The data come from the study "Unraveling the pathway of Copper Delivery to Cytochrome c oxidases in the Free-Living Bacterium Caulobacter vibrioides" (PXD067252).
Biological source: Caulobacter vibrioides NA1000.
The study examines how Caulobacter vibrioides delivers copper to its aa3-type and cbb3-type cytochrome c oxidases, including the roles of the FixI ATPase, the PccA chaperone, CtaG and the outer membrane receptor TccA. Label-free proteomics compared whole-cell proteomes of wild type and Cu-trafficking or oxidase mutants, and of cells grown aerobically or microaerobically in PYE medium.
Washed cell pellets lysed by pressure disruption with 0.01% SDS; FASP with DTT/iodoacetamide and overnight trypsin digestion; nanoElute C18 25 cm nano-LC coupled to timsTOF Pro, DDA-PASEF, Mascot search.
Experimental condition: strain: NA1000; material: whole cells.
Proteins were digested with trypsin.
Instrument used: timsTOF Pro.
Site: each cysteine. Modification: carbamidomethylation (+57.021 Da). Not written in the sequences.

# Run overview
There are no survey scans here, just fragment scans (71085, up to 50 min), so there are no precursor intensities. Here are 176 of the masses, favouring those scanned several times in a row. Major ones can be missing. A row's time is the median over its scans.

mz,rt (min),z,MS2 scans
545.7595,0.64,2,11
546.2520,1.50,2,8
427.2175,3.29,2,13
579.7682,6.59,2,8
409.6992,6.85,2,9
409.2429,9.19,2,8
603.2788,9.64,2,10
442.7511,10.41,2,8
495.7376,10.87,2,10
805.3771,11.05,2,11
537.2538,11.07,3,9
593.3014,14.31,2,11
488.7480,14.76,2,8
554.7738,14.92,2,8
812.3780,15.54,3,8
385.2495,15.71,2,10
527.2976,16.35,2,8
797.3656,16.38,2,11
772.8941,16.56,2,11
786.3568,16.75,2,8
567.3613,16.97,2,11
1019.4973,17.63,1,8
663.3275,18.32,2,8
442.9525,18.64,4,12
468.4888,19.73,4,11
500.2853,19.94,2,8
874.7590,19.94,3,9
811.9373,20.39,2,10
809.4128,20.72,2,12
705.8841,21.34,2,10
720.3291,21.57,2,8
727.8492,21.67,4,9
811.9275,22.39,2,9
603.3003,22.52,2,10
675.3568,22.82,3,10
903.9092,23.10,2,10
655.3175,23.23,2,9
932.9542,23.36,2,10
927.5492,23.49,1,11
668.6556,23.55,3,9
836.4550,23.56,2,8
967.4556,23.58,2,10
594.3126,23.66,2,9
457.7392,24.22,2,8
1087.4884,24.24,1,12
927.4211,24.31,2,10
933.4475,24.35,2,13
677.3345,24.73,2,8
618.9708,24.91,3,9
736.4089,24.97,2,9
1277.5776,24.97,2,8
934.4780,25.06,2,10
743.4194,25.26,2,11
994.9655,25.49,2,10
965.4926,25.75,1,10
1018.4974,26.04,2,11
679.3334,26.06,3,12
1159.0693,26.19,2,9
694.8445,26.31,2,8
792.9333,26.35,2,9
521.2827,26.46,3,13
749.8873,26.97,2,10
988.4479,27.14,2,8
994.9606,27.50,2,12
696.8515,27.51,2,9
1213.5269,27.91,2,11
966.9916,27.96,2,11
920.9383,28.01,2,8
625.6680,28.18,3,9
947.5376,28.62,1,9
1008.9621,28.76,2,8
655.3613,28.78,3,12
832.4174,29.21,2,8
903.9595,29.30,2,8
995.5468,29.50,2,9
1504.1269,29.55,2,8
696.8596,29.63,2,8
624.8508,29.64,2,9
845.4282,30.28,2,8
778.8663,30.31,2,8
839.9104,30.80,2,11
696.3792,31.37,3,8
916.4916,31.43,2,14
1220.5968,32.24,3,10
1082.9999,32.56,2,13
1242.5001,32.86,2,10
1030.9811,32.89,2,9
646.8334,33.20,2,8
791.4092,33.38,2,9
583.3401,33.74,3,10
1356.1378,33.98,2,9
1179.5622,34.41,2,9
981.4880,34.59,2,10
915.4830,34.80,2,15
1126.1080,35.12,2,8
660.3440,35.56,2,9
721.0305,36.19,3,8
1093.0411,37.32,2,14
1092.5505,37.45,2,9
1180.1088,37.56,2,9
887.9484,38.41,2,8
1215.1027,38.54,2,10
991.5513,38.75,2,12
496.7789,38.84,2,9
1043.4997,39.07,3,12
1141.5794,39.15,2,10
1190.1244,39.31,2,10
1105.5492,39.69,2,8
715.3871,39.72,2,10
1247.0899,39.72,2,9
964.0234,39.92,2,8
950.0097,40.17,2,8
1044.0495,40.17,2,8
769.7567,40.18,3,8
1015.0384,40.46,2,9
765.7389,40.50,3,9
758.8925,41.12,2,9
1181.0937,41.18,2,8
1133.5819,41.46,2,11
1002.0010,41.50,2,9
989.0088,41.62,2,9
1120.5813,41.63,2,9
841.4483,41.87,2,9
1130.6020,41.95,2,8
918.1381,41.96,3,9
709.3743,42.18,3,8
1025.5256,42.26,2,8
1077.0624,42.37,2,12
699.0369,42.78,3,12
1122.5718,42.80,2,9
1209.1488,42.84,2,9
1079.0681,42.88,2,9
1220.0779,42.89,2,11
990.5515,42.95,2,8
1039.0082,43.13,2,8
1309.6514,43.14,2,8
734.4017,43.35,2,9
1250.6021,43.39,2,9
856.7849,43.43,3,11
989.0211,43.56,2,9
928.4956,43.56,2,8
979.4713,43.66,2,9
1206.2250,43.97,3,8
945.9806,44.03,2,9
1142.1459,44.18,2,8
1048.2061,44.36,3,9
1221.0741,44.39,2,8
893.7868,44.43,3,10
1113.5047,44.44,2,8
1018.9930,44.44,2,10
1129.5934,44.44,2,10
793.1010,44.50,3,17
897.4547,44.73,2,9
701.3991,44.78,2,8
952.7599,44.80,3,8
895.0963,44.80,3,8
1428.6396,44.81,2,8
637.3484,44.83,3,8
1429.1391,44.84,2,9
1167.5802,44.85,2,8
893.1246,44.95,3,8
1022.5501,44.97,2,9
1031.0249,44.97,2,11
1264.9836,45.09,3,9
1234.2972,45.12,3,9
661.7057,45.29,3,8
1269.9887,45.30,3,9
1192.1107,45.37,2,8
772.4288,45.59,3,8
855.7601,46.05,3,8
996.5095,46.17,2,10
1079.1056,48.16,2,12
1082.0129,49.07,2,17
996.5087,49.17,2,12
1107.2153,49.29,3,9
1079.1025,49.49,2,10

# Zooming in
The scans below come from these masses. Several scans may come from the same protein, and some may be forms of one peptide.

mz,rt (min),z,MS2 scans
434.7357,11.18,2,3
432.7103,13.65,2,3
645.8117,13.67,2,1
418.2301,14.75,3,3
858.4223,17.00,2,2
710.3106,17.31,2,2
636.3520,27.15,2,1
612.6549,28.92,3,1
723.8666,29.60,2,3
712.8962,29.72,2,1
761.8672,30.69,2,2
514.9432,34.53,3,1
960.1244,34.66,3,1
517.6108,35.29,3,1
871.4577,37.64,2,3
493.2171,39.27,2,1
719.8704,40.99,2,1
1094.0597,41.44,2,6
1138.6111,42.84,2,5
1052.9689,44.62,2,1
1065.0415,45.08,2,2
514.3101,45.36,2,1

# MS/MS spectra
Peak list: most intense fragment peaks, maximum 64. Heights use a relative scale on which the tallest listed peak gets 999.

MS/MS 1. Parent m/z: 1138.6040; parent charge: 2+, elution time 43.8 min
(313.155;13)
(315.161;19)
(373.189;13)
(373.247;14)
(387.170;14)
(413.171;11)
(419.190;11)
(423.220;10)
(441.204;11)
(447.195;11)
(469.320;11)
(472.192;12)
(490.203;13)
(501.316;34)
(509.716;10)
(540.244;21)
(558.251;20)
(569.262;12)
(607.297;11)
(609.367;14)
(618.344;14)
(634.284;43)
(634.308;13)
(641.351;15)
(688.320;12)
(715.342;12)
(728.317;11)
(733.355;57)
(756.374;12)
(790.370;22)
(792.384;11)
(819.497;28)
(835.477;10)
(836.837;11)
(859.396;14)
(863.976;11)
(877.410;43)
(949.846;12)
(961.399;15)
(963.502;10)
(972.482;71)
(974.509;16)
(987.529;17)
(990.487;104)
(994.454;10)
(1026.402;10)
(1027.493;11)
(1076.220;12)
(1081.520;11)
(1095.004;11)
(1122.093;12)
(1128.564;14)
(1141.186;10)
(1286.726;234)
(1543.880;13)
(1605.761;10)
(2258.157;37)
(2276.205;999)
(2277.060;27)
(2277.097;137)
Peptide call: FGVDSQVGSIPVTGNFGLQVVR (confidence 90%)
What each peak is: b4 419.190, y4 501.316, b6 634.284, b7-H2O 715.342, b7 733.355, b8 790.370, b9-H2O 859.396, b9 877.410, b10-H2O 972.482, b10 990.487, y12 1286.726, y15 1543.880, b16 1605.761, precursor 2276.205

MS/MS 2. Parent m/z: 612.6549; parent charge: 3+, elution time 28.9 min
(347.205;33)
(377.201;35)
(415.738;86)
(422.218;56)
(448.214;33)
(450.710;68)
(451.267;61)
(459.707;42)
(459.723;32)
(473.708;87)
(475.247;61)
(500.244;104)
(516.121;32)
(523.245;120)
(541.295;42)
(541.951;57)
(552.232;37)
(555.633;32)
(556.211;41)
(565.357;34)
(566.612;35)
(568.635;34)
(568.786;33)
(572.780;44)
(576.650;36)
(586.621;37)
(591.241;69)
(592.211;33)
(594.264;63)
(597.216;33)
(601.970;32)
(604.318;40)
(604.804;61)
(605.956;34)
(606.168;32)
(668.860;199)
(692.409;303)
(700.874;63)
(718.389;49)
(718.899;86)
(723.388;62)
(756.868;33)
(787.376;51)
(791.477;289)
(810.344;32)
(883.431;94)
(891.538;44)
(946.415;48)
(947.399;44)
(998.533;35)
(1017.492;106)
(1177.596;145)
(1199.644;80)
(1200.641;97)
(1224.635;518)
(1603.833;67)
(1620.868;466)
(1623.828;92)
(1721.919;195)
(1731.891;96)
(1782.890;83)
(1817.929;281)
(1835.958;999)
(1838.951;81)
Peptide call: NTGQVHGDHVVQLYIR (confidence 99%)
What each peak is: int(GQVH) 422.218, y3 451.267, b9^2 473.708, b5 500.244, b10^2 523.245, b11^2 572.780, y11^2 668.860, y5 692.409, y12^2 718.389, y6 791.477, b9 946.415, y10 1199.644, y10 isotope 1200.641, y14-NH3 1603.833, y14 1620.868, y15 1721.919, precursor 1835.958

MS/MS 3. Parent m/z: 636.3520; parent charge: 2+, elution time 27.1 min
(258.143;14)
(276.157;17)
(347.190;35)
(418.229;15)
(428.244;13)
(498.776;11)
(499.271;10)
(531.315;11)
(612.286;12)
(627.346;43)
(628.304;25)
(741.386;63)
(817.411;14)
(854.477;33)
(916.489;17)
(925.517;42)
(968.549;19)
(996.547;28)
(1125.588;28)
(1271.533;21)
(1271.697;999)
Peptide call: QRVDELLAAEK (confidence 99%)
What each peak is: y2-H2O 258.143, y2 276.157, y3 347.190, y4 418.229, b9^2 498.776, b4 499.271, y5 531.315, precursor-H2O^2 627.346, b5 628.304, b6 741.386, b7 854.477, b8 925.517, a9 968.549, b9 996.547, b10 1125.588, precursor 1271.697

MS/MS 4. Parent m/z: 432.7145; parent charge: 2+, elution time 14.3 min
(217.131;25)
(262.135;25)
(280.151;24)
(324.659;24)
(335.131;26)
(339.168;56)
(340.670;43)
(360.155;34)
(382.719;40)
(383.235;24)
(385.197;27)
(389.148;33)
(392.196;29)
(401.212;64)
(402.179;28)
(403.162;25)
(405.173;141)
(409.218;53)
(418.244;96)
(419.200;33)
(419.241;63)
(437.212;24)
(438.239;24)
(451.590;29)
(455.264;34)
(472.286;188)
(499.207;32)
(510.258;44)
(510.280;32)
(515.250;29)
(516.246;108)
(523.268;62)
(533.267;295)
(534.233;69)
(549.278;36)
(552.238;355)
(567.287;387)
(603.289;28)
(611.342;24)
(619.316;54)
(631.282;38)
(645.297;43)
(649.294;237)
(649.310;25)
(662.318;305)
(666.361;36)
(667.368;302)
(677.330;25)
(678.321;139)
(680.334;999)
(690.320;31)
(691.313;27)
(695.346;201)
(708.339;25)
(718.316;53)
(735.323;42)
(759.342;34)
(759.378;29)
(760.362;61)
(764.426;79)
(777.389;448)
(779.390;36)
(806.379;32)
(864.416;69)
Peptide call: SPFDRDK (confidence 99%)
What each peak is: y2 262.135, y5^2 340.670, int(PFD) 360.155, y3-NH3 401.212, y3 418.244, int(FDR) 419.200, y4-H2O 515.250, y4-NH3 516.246, y4 533.267, int(FDRD) 534.233, b5 603.289, int(PFDRD) 631.282, y5-H2O 662.318, y5 680.334, a6 690.320, b6 718.316, y6-H2O 759.378, y6-NH3 760.362, y6 777.389, precursor 864.416

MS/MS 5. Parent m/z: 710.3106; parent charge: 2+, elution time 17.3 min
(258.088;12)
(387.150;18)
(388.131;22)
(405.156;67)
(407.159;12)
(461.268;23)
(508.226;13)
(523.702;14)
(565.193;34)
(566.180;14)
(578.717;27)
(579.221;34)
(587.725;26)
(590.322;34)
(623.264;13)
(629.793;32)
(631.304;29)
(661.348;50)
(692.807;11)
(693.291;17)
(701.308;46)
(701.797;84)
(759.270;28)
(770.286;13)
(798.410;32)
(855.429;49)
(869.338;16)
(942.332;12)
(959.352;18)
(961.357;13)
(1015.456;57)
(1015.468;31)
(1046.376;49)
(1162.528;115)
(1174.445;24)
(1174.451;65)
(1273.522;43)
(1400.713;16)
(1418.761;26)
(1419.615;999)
Peptide call: CPFCGHAESQVK (confidence 99%)
What each peak is: b2 258.088, b3-H2O 387.150, b3 405.156, y4 461.268, y9^2 508.226, b9^2 523.702, b4 565.193, b10-H2O^2 578.717, b10-NH3^2 579.221, b10^2 587.725, y5 590.322, y6 661.348, precursor-H2O^2 701.308, precursor-NH3^2 701.797, b6 759.270, y7 798.410, y8 855.429, b8 959.352, y9 1015.468, b9 1046.376, y10 1162.528, b10 1174.445, b11 1273.522, precursor 1419.615

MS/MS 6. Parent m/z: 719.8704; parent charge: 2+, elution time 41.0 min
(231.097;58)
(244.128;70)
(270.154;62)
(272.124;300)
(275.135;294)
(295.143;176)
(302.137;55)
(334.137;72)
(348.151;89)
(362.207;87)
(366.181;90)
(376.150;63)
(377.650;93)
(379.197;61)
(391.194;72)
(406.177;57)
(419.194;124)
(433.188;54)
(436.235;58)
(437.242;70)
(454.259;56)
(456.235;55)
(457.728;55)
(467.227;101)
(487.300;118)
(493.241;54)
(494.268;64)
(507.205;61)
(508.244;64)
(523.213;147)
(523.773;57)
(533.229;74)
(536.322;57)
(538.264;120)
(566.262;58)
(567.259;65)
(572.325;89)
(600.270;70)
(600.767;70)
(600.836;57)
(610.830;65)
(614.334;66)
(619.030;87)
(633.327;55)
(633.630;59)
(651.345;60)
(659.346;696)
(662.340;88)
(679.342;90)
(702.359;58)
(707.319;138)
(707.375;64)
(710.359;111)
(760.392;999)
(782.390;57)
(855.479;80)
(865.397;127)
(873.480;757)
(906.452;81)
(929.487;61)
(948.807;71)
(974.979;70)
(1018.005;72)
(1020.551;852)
Peptide call: AEAFFLTGDLGAAR (confidence 90%)
What each peak is: a3 244.128, b3 272.124, int(FF) 295.143, int(FLT) 362.207, int(AFF) 366.181, a4 391.194, b4 419.194, y9^2 437.242, y5 487.300, a5 538.264, b5 566.262, y12-H2O^2 610.830, a6 651.345, y7 659.346, b6 679.342, y8 760.392, y9-H2O 855.479, y9 873.480, y10 1020.551

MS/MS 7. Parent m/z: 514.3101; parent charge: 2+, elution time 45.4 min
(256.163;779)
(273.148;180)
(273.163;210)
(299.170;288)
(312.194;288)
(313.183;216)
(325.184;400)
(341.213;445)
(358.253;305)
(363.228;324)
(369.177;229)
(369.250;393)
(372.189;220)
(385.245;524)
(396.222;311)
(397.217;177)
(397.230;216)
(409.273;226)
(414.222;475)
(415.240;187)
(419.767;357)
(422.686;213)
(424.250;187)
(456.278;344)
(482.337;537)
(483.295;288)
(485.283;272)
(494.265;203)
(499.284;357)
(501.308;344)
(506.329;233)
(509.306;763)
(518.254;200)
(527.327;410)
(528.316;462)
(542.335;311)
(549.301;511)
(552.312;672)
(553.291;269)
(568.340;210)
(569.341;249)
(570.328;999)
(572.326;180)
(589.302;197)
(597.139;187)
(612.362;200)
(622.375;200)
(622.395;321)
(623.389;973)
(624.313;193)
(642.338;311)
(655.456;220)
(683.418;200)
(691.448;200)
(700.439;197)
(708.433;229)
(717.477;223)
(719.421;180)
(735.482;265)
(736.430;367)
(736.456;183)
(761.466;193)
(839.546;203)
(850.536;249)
Peptide call: no reliable match

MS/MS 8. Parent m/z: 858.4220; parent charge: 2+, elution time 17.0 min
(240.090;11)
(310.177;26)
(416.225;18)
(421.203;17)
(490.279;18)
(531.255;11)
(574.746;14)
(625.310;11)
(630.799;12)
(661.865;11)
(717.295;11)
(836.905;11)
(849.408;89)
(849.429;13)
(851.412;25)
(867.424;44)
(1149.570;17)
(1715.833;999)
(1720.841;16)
Peptide call: TTGRPAPADPNAQEYK (confidence 90%)
What each peak is: y2 310.177, b4 416.225, y3-H2O 421.203, b11-NH3^2 531.255, b13-NH3^2 630.799, y7 849.408, b9-H2O 849.429, b9 867.424, b12 1149.570, precursor 1715.833

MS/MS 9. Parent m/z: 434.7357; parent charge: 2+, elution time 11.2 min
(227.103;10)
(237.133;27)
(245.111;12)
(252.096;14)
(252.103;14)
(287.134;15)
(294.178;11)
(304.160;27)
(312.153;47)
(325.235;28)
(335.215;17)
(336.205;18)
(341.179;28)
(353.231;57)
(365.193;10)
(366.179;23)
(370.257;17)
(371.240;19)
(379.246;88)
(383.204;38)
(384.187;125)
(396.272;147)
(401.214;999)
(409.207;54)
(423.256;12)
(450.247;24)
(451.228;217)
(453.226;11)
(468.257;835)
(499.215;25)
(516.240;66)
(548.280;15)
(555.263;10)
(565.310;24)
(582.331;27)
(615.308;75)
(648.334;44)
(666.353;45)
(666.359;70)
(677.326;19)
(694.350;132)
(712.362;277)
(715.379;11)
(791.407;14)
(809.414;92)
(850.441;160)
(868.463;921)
Peptide call: RPVDPER (confidence 99%)
What each peak is: int(PE) 227.103, b2-NH3 237.133, y2-NH3 287.134, y2 304.160, int(PVD) 312.153, a3 325.235, b3-H2O 335.215, b3-NH3 336.205, b3 353.231, y3-H2O 383.204, y3-NH3 384.187, y3 401.214, int(PVDP) 409.207, b4-H2O 450.247, b4-NH3 451.228, b4 468.257, y4-NH3 499.215, y4 516.240, b5-NH3 548.280, b5 565.310, y5 615.308, a6 666.359, b6-NH3 677.326, b6 694.350, y6 712.362, precursor 868.463

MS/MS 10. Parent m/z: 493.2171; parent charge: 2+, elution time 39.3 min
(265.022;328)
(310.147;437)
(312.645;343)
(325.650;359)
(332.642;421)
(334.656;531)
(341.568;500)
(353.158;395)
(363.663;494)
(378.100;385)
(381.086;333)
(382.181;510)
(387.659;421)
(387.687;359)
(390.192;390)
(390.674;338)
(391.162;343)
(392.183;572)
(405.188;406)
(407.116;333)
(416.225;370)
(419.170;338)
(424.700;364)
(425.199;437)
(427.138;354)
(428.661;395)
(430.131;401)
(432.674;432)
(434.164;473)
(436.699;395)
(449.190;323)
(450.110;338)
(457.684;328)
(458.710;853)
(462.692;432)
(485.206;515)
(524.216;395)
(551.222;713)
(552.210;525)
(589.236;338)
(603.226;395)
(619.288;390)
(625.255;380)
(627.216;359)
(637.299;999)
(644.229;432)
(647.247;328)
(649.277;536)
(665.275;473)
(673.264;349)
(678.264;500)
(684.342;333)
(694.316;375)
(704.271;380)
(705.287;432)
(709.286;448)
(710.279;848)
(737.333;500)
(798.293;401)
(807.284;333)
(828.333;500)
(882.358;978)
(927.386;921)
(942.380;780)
Peptide call: QFDM(+15.99)LCR (confidence 60%)
What each peak is: b3 391.162

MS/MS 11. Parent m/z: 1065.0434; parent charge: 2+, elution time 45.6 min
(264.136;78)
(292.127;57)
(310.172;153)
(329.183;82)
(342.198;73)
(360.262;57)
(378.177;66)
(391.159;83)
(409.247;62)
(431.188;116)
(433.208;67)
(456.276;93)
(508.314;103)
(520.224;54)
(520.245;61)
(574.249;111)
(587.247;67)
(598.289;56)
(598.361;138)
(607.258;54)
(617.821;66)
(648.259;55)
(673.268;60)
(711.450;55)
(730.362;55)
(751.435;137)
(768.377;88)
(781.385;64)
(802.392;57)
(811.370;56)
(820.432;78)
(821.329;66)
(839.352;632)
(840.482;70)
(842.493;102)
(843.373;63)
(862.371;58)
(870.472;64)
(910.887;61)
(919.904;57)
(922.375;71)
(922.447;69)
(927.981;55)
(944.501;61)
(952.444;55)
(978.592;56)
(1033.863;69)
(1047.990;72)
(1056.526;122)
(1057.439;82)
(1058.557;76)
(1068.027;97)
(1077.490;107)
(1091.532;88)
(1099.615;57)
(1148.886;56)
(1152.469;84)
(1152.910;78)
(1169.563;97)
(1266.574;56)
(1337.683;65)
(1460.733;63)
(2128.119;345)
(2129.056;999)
Peptide call: GVEFDQYPSEILSGVVVYK (confidence 90%)
What each peak is: y2 310.172, int(FDQ) 391.159, y3 409.247, b4 433.208, y4 508.314, y7 751.435, b7 839.352, precursor-NH3^2 1056.526, b10 1152.469

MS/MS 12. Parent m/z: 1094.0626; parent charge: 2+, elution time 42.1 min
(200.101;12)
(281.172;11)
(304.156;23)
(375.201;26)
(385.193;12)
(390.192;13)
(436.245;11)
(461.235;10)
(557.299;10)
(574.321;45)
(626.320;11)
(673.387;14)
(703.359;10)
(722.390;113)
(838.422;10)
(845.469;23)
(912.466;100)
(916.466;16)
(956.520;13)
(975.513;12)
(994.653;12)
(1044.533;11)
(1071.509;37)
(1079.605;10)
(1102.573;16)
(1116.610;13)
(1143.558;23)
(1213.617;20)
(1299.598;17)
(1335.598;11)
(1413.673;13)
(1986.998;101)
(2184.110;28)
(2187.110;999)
Peptide call: TVYPISLAEAASFDPHLAER (confidence 99%)
What each peak is: y2 304.156, y3 375.201, b4 461.235, b5 574.321, y6 722.390, b8 845.469, y17^2 912.466, b9-H2O 956.520, y9 1071.509, b11 1116.610, y11 1213.617, y13 1413.673, y18 1986.998, precursor 2187.110

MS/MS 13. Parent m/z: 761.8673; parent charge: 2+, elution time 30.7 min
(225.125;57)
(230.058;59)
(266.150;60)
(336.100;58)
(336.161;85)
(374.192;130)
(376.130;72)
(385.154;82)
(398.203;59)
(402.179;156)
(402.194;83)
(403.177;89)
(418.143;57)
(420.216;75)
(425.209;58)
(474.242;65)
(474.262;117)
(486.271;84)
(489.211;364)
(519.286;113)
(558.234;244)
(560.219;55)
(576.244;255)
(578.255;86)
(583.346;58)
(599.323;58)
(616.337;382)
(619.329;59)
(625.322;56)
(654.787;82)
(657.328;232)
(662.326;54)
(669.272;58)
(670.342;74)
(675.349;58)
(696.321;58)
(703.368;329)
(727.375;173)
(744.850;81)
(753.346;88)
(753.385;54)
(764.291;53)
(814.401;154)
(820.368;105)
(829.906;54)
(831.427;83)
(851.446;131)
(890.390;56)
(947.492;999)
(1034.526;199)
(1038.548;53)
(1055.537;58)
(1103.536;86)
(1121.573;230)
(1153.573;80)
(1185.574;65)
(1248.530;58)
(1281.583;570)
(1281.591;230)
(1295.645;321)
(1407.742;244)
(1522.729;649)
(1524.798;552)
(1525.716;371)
Peptide call: LQCSSPFSPVTGSR (confidence 99%)
What each peak is: b2-NH3 225.125, a3 374.192, int(QCS) 376.130, b3-NH3 385.154, b3 402.179, y4 420.216, y9^2 474.242, b4 489.211, y5 519.286, b5-H2O 558.234, b5 576.244, y6-NH3 599.323, y6 616.337, y13-H2O^2 696.321, y7 703.368, precursor-NH3^2 753.346, b7 820.368, y9 947.492, y10 1034.526, b10 1103.536, y11 1121.573, y12 1281.591, precursor 1522.729

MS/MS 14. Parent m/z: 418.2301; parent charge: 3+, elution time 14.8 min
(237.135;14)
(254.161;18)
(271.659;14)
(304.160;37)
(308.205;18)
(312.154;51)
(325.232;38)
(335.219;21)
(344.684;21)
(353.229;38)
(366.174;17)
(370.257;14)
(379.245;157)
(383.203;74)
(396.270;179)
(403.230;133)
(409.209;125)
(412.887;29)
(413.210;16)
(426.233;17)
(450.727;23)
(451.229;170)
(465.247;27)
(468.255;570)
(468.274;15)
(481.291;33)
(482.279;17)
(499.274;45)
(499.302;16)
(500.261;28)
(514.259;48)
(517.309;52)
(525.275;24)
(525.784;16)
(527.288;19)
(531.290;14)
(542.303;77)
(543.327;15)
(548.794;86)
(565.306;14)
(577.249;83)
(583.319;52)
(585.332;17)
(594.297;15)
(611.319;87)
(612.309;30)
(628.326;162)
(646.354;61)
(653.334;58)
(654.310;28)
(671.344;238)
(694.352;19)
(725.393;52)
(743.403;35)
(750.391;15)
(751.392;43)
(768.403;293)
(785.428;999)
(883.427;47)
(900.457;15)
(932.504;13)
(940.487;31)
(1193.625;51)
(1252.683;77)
Compared with scan 9, the neutral mass is about 384.21 Da heavier. Recurring here: scan 9's b3, b4, b5, b6 and y2. Shifted by that mass: that scan's y3 to 785.428 (y6 here), y4 to 900.457 (y7 here).
Peptide call: RPVDPERVER (confidence 99%)
What each peak is: b2-NH3 237.135, b2 254.161, y4-NH3^2 271.659, y2 304.160, int(PVD) 312.154, a3 325.232, b3-H2O 335.219, y5^2 344.684, b3 353.229, int(PER) 383.203, y3 403.230, int(PVDP) 409.209, y7^2 450.727, b4-NH3 451.229, b4 468.255, y8^2 500.261, int(ERVE) 514.259, y4-NH3 542.303, y9^2 548.794, b5 565.306, y5-NH3 671.344, b6 694.352, y6-NH3 768.403, y6 785.428, y7-NH3 883.427, y7 900.457, b8-NH3 932.504

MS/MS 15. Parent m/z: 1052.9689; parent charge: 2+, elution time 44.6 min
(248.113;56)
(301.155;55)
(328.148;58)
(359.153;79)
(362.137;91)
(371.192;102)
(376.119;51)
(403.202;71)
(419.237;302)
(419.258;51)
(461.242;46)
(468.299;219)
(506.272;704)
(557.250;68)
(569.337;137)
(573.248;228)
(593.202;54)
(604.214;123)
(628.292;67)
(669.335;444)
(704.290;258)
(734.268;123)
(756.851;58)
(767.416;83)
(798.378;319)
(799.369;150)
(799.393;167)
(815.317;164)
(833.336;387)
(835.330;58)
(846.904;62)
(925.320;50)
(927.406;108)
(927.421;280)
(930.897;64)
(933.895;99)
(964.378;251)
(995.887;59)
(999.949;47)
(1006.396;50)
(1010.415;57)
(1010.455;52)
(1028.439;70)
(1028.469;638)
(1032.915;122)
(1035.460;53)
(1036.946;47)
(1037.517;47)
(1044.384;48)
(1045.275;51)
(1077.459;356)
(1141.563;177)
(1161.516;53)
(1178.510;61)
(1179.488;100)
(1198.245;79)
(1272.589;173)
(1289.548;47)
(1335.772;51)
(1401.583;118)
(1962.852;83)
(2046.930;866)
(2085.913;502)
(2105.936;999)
Peptide call: AAVESDMEMLTEEYSPFR (confidence 99%)
What each peak is: b4 371.192, int(DME) 376.119, y3 419.237, y4 506.272, b6 573.248, y10-NH3^2 628.292, y5 669.335, b7 704.290, y6 798.378, b8-H2O 815.317, b8 833.336, y7 927.421, b9 964.378, y8-H2O 1010.455, y8 1028.469, b10 1077.459, y9 1141.563, b11 1178.510, y10 1272.589, b12-H2O 1289.548, y16 1962.852

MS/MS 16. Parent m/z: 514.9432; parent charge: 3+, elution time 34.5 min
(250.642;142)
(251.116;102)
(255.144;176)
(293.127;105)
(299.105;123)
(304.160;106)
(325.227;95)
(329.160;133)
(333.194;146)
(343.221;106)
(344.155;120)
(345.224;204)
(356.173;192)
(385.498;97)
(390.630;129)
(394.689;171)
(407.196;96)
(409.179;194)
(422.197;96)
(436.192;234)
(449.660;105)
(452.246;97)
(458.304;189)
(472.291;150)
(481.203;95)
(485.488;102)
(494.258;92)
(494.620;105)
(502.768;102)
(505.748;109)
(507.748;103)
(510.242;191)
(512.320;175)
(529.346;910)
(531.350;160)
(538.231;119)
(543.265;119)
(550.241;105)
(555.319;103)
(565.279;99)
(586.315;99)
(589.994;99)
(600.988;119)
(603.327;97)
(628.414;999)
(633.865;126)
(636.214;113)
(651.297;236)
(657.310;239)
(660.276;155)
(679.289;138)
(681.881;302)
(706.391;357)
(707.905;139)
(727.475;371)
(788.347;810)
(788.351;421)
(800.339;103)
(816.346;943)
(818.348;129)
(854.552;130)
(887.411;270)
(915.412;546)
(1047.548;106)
Peptide call: MFDREHVVALIGR (confidence 99%)
What each peak is: y3 345.224, y4 458.304, b8^2 507.748, y5-NH3 512.320, y5 529.346, b9^2 543.265, b4 550.241, y6 628.414, b5 679.289, y12^2 706.391, y7 727.475, a6 788.351, b6 816.346, b7 915.412

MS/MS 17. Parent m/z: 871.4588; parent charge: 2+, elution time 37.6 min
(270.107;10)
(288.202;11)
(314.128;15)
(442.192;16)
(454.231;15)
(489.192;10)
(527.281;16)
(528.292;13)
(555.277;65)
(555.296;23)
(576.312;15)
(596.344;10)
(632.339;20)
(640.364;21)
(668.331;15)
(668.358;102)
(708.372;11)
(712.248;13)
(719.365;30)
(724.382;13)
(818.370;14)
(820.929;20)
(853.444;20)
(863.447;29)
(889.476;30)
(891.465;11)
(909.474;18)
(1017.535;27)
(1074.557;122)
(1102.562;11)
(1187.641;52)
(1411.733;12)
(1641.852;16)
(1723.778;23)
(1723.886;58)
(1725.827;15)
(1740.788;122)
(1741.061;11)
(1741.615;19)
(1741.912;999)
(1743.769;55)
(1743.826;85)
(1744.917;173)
Peptide call: TPDAGLIGQGLSGTADLR (confidence 99%)
What each peak is: y2 288.202, b5 442.192, int(PDAGL) 454.231, a6 527.281, b6 555.277, y6 632.339, a7 640.364, b7 668.358, y7 719.365, y17^2 820.929, b9 853.444, y9 889.476, y10 1017.535, y11 1074.557, y12 1187.641, y15-NH3 1411.733, precursor 1741.912

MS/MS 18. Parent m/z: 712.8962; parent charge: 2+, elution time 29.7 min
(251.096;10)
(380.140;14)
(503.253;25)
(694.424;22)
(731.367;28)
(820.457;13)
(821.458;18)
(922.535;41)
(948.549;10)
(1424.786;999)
Peptide call: LIVRPDIDAAEGR (confidence 60%)
What each peak is: y5 503.253, b6 694.424, y7 731.367, b8 922.535, precursor 1424.786

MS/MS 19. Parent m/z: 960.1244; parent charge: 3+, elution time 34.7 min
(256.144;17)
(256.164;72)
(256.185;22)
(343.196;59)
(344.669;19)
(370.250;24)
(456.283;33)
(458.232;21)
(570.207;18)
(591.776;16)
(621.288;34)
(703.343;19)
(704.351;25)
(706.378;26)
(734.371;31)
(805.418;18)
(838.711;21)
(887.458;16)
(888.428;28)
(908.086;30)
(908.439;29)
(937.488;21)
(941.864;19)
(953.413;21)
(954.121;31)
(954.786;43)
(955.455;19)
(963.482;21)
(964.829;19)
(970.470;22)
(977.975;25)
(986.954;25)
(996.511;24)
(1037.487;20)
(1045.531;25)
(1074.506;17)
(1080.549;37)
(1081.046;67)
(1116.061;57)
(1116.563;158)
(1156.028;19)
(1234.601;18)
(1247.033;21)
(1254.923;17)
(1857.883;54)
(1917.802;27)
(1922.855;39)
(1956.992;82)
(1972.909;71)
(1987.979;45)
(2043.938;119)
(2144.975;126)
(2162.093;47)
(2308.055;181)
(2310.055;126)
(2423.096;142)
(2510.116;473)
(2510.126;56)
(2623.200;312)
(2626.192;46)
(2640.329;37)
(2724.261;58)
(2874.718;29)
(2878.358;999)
Peptide call: GVVISDYTADQELVAHGYAADDRDAAR (confidence 90%)
What each peak is: b3 256.164, b5 456.283, y6 703.343, a7 706.378, b7 734.371, precursor-H2O^3 954.121, y18^2 986.954, y23-NH3^2 1247.033, y17 1857.883, y18 1972.909, y19 2043.938, y20 2144.975, y21 2308.055, y22 2423.096, y23 2510.116, y24 2623.200, precursor 2878.358

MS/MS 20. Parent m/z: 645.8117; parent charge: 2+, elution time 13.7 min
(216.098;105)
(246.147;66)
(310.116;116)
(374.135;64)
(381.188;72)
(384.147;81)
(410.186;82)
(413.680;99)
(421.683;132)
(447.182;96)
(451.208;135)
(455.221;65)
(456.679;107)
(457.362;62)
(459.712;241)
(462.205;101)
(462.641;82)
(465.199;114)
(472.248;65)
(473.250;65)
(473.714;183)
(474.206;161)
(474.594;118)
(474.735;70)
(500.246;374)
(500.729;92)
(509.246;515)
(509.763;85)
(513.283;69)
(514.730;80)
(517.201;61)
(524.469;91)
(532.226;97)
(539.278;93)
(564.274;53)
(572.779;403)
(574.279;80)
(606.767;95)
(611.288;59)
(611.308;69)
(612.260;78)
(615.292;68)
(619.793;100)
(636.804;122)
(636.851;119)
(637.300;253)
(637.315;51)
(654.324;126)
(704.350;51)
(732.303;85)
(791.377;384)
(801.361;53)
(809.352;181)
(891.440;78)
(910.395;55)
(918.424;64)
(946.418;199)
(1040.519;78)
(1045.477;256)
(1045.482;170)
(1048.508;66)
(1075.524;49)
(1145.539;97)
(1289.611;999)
Against scan 2, this peptide measures about 545.33 Da lighter. Shared peaks include scan 2's b5, b9, b9^2 and b11^2. Moved by the same mass: that scan's y6 to 246.147 (y2 here), y10 to 654.324 (y6 here), y14 to 1075.524 (y10 here).
Peptide call: NTGQVHGDHVVQ (confidence 99%)
What each peak is: b2 216.098, y2 246.147, int(HGD) 310.116, b4-NH3 384.147, b9-NH3^2 465.199, b9^2 473.714, b5 500.246, y9^2 509.763, b10-NH3^2 514.730, b11-NH3^2 564.274, b11^2 572.779, precursor-H2O^2 636.804, b6 637.300, y6 654.324, y7 791.377, b8 809.352, a9 918.424, b9 946.418, b10 1045.482, y10 1075.524

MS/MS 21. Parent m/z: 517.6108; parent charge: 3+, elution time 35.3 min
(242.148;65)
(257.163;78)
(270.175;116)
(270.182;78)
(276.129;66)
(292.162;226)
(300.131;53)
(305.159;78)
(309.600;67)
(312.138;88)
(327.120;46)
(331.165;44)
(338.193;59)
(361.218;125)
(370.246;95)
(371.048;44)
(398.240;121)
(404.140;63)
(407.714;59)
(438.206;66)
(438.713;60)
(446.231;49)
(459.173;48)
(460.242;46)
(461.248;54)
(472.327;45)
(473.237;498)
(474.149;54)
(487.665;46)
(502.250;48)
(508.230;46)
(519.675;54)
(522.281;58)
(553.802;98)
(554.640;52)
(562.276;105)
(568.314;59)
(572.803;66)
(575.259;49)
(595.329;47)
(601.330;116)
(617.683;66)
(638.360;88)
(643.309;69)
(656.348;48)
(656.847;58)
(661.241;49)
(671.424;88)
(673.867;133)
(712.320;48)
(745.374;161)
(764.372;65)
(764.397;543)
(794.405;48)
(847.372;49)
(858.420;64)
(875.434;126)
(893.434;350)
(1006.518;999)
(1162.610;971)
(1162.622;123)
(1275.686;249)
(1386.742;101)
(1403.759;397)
Peptide call: FGAIGVLEYKPNDK (confidence 99%)
What each peak is: int(GAI) 242.148, int(IGV) 270.182, b3 276.129, y5-H2O^2 292.162, y7-NH3^2 438.713, b5 446.231, y4 473.237, y10-H2O^2 572.803, y5 601.330, y11^2 638.360, y12^2 673.867, y6 764.397, y7-H2O 875.434, y7 893.434, y8 1006.518, y10 1162.610, y11 1275.686, y13-NH3 1386.742, y13 1403.759

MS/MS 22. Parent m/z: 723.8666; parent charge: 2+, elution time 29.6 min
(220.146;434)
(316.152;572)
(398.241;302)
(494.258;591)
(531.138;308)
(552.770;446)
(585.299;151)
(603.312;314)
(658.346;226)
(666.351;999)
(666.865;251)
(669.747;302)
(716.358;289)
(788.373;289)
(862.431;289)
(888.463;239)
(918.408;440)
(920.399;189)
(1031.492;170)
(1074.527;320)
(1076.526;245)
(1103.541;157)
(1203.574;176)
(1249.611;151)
Peptide call: DLRAEDSMLATPK (confidence 90%)
What each peak is: y4-H2O 398.241, b5 585.299, y12^2 666.351, y8 862.431, b8 918.408, b9 1031.492, b11 1203.574

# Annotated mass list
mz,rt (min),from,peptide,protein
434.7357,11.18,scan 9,RPVDPER,nrdR
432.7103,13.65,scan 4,SPFDRDK,nrdR
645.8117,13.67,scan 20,NTGQVHGDHVVQ,beta-glucosidase (A0A0H3C5R6)
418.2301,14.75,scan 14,RPVDPERVER,nrdR
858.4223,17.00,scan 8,TTGRPAPADPNAQEYK,beta-glucosidase (A0A0H3C5R6)
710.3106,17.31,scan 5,CPFCGHAESQVK,nrdR
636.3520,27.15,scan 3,QRVDELLAAEK,Cyclase homology domain protein (A0A0H3C870)
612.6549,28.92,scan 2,NTGQVHGDHVVQLYIR,beta-glucosidase (A0A0H3C5R6)
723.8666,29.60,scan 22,DLRAEDSMLATPK,beta-glucosidase (A0A0H3C5R6)
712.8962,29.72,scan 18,LIVRPDIDAAEGR (uncertain),"GNAT family N-acetyltransferase (A0A0H3C9C0), if the peptide is right"
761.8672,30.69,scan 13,LQCSSPFSPVTGSR,GNAT family N-acetyltransferase (A0A0H3C9C0)
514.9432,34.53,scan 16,MFDREHVVALIGR,Cyclase homology domain protein (A0A0H3C870)
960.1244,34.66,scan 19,GVVISDYTADQELVAHGYAADDRDAAR,beta-glucosidase (A0A0H3C5R6)
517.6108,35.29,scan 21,FGAIGVLEYKPNDK,malA
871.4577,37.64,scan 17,TPDAGLIGQGLSGTADLR,malA
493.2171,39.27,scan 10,QFDM(+15.99)LCR (uncertain),"Cyclase homology domain protein (A0A0H3C870), if the peptide is right"
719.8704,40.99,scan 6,AEAFFLTGDLGAAR,Cyclase homology domain protein (A0A0H3C870)
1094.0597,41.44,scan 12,TVYPISLAEAASFDPHLAER,beta-glucosidase (A0A0H3C5R6)
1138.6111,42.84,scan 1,FGVDSQVGSIPVTGNFGLQVVR,malA
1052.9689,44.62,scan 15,AAVESDMEMLTEEYSPFR,GNAT family N-acetyltransferase (A0A0H3C9C0)
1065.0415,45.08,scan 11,GVEFDQYPSEILSGVVVYK,malA
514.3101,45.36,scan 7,unlabelled,-

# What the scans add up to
- Scans 1, 11, 17 and 21: 4 peptides of TonB-dependent maltose outer membrane transporter malA (malA, A0A0H3C8W8). These scans cover residues 135-171, 270-283 and 571-592 of its 921 residues.
- Scans 2, 8, 12, 19, 20 and 22: 6 peptides of beta-glucosidase (CCNA_01162, A0A0H3C5R6). These scans cover residues 135-154, 213-225, 299-325, 610-625 and 674-689 of its 767 residues.
- Scans 3, 6 and 16: 3 peptides of Cyclase homology domain protein (CCNA_01481, A0A0H3C870). These scans cover residues 1-13, 159-172 and 240-250 of its 581 residues. Scan 10 may belong here too.
- Scans 4, 5, 9 and 14: 4 peptides of Transcriptional repressor NrdR (nrdR, B8H533). These scans cover residues 3-14, 59-65 and 77-86 of its 157 residues.
- Scans 13 and 15: 2 peptides of GNAT family N-acetyltransferase (CCNA_02239, A0A0H3C9C0). These scans cover residues 109-122 and 370-387 of its 390 residues. Scan 18 may belong here too.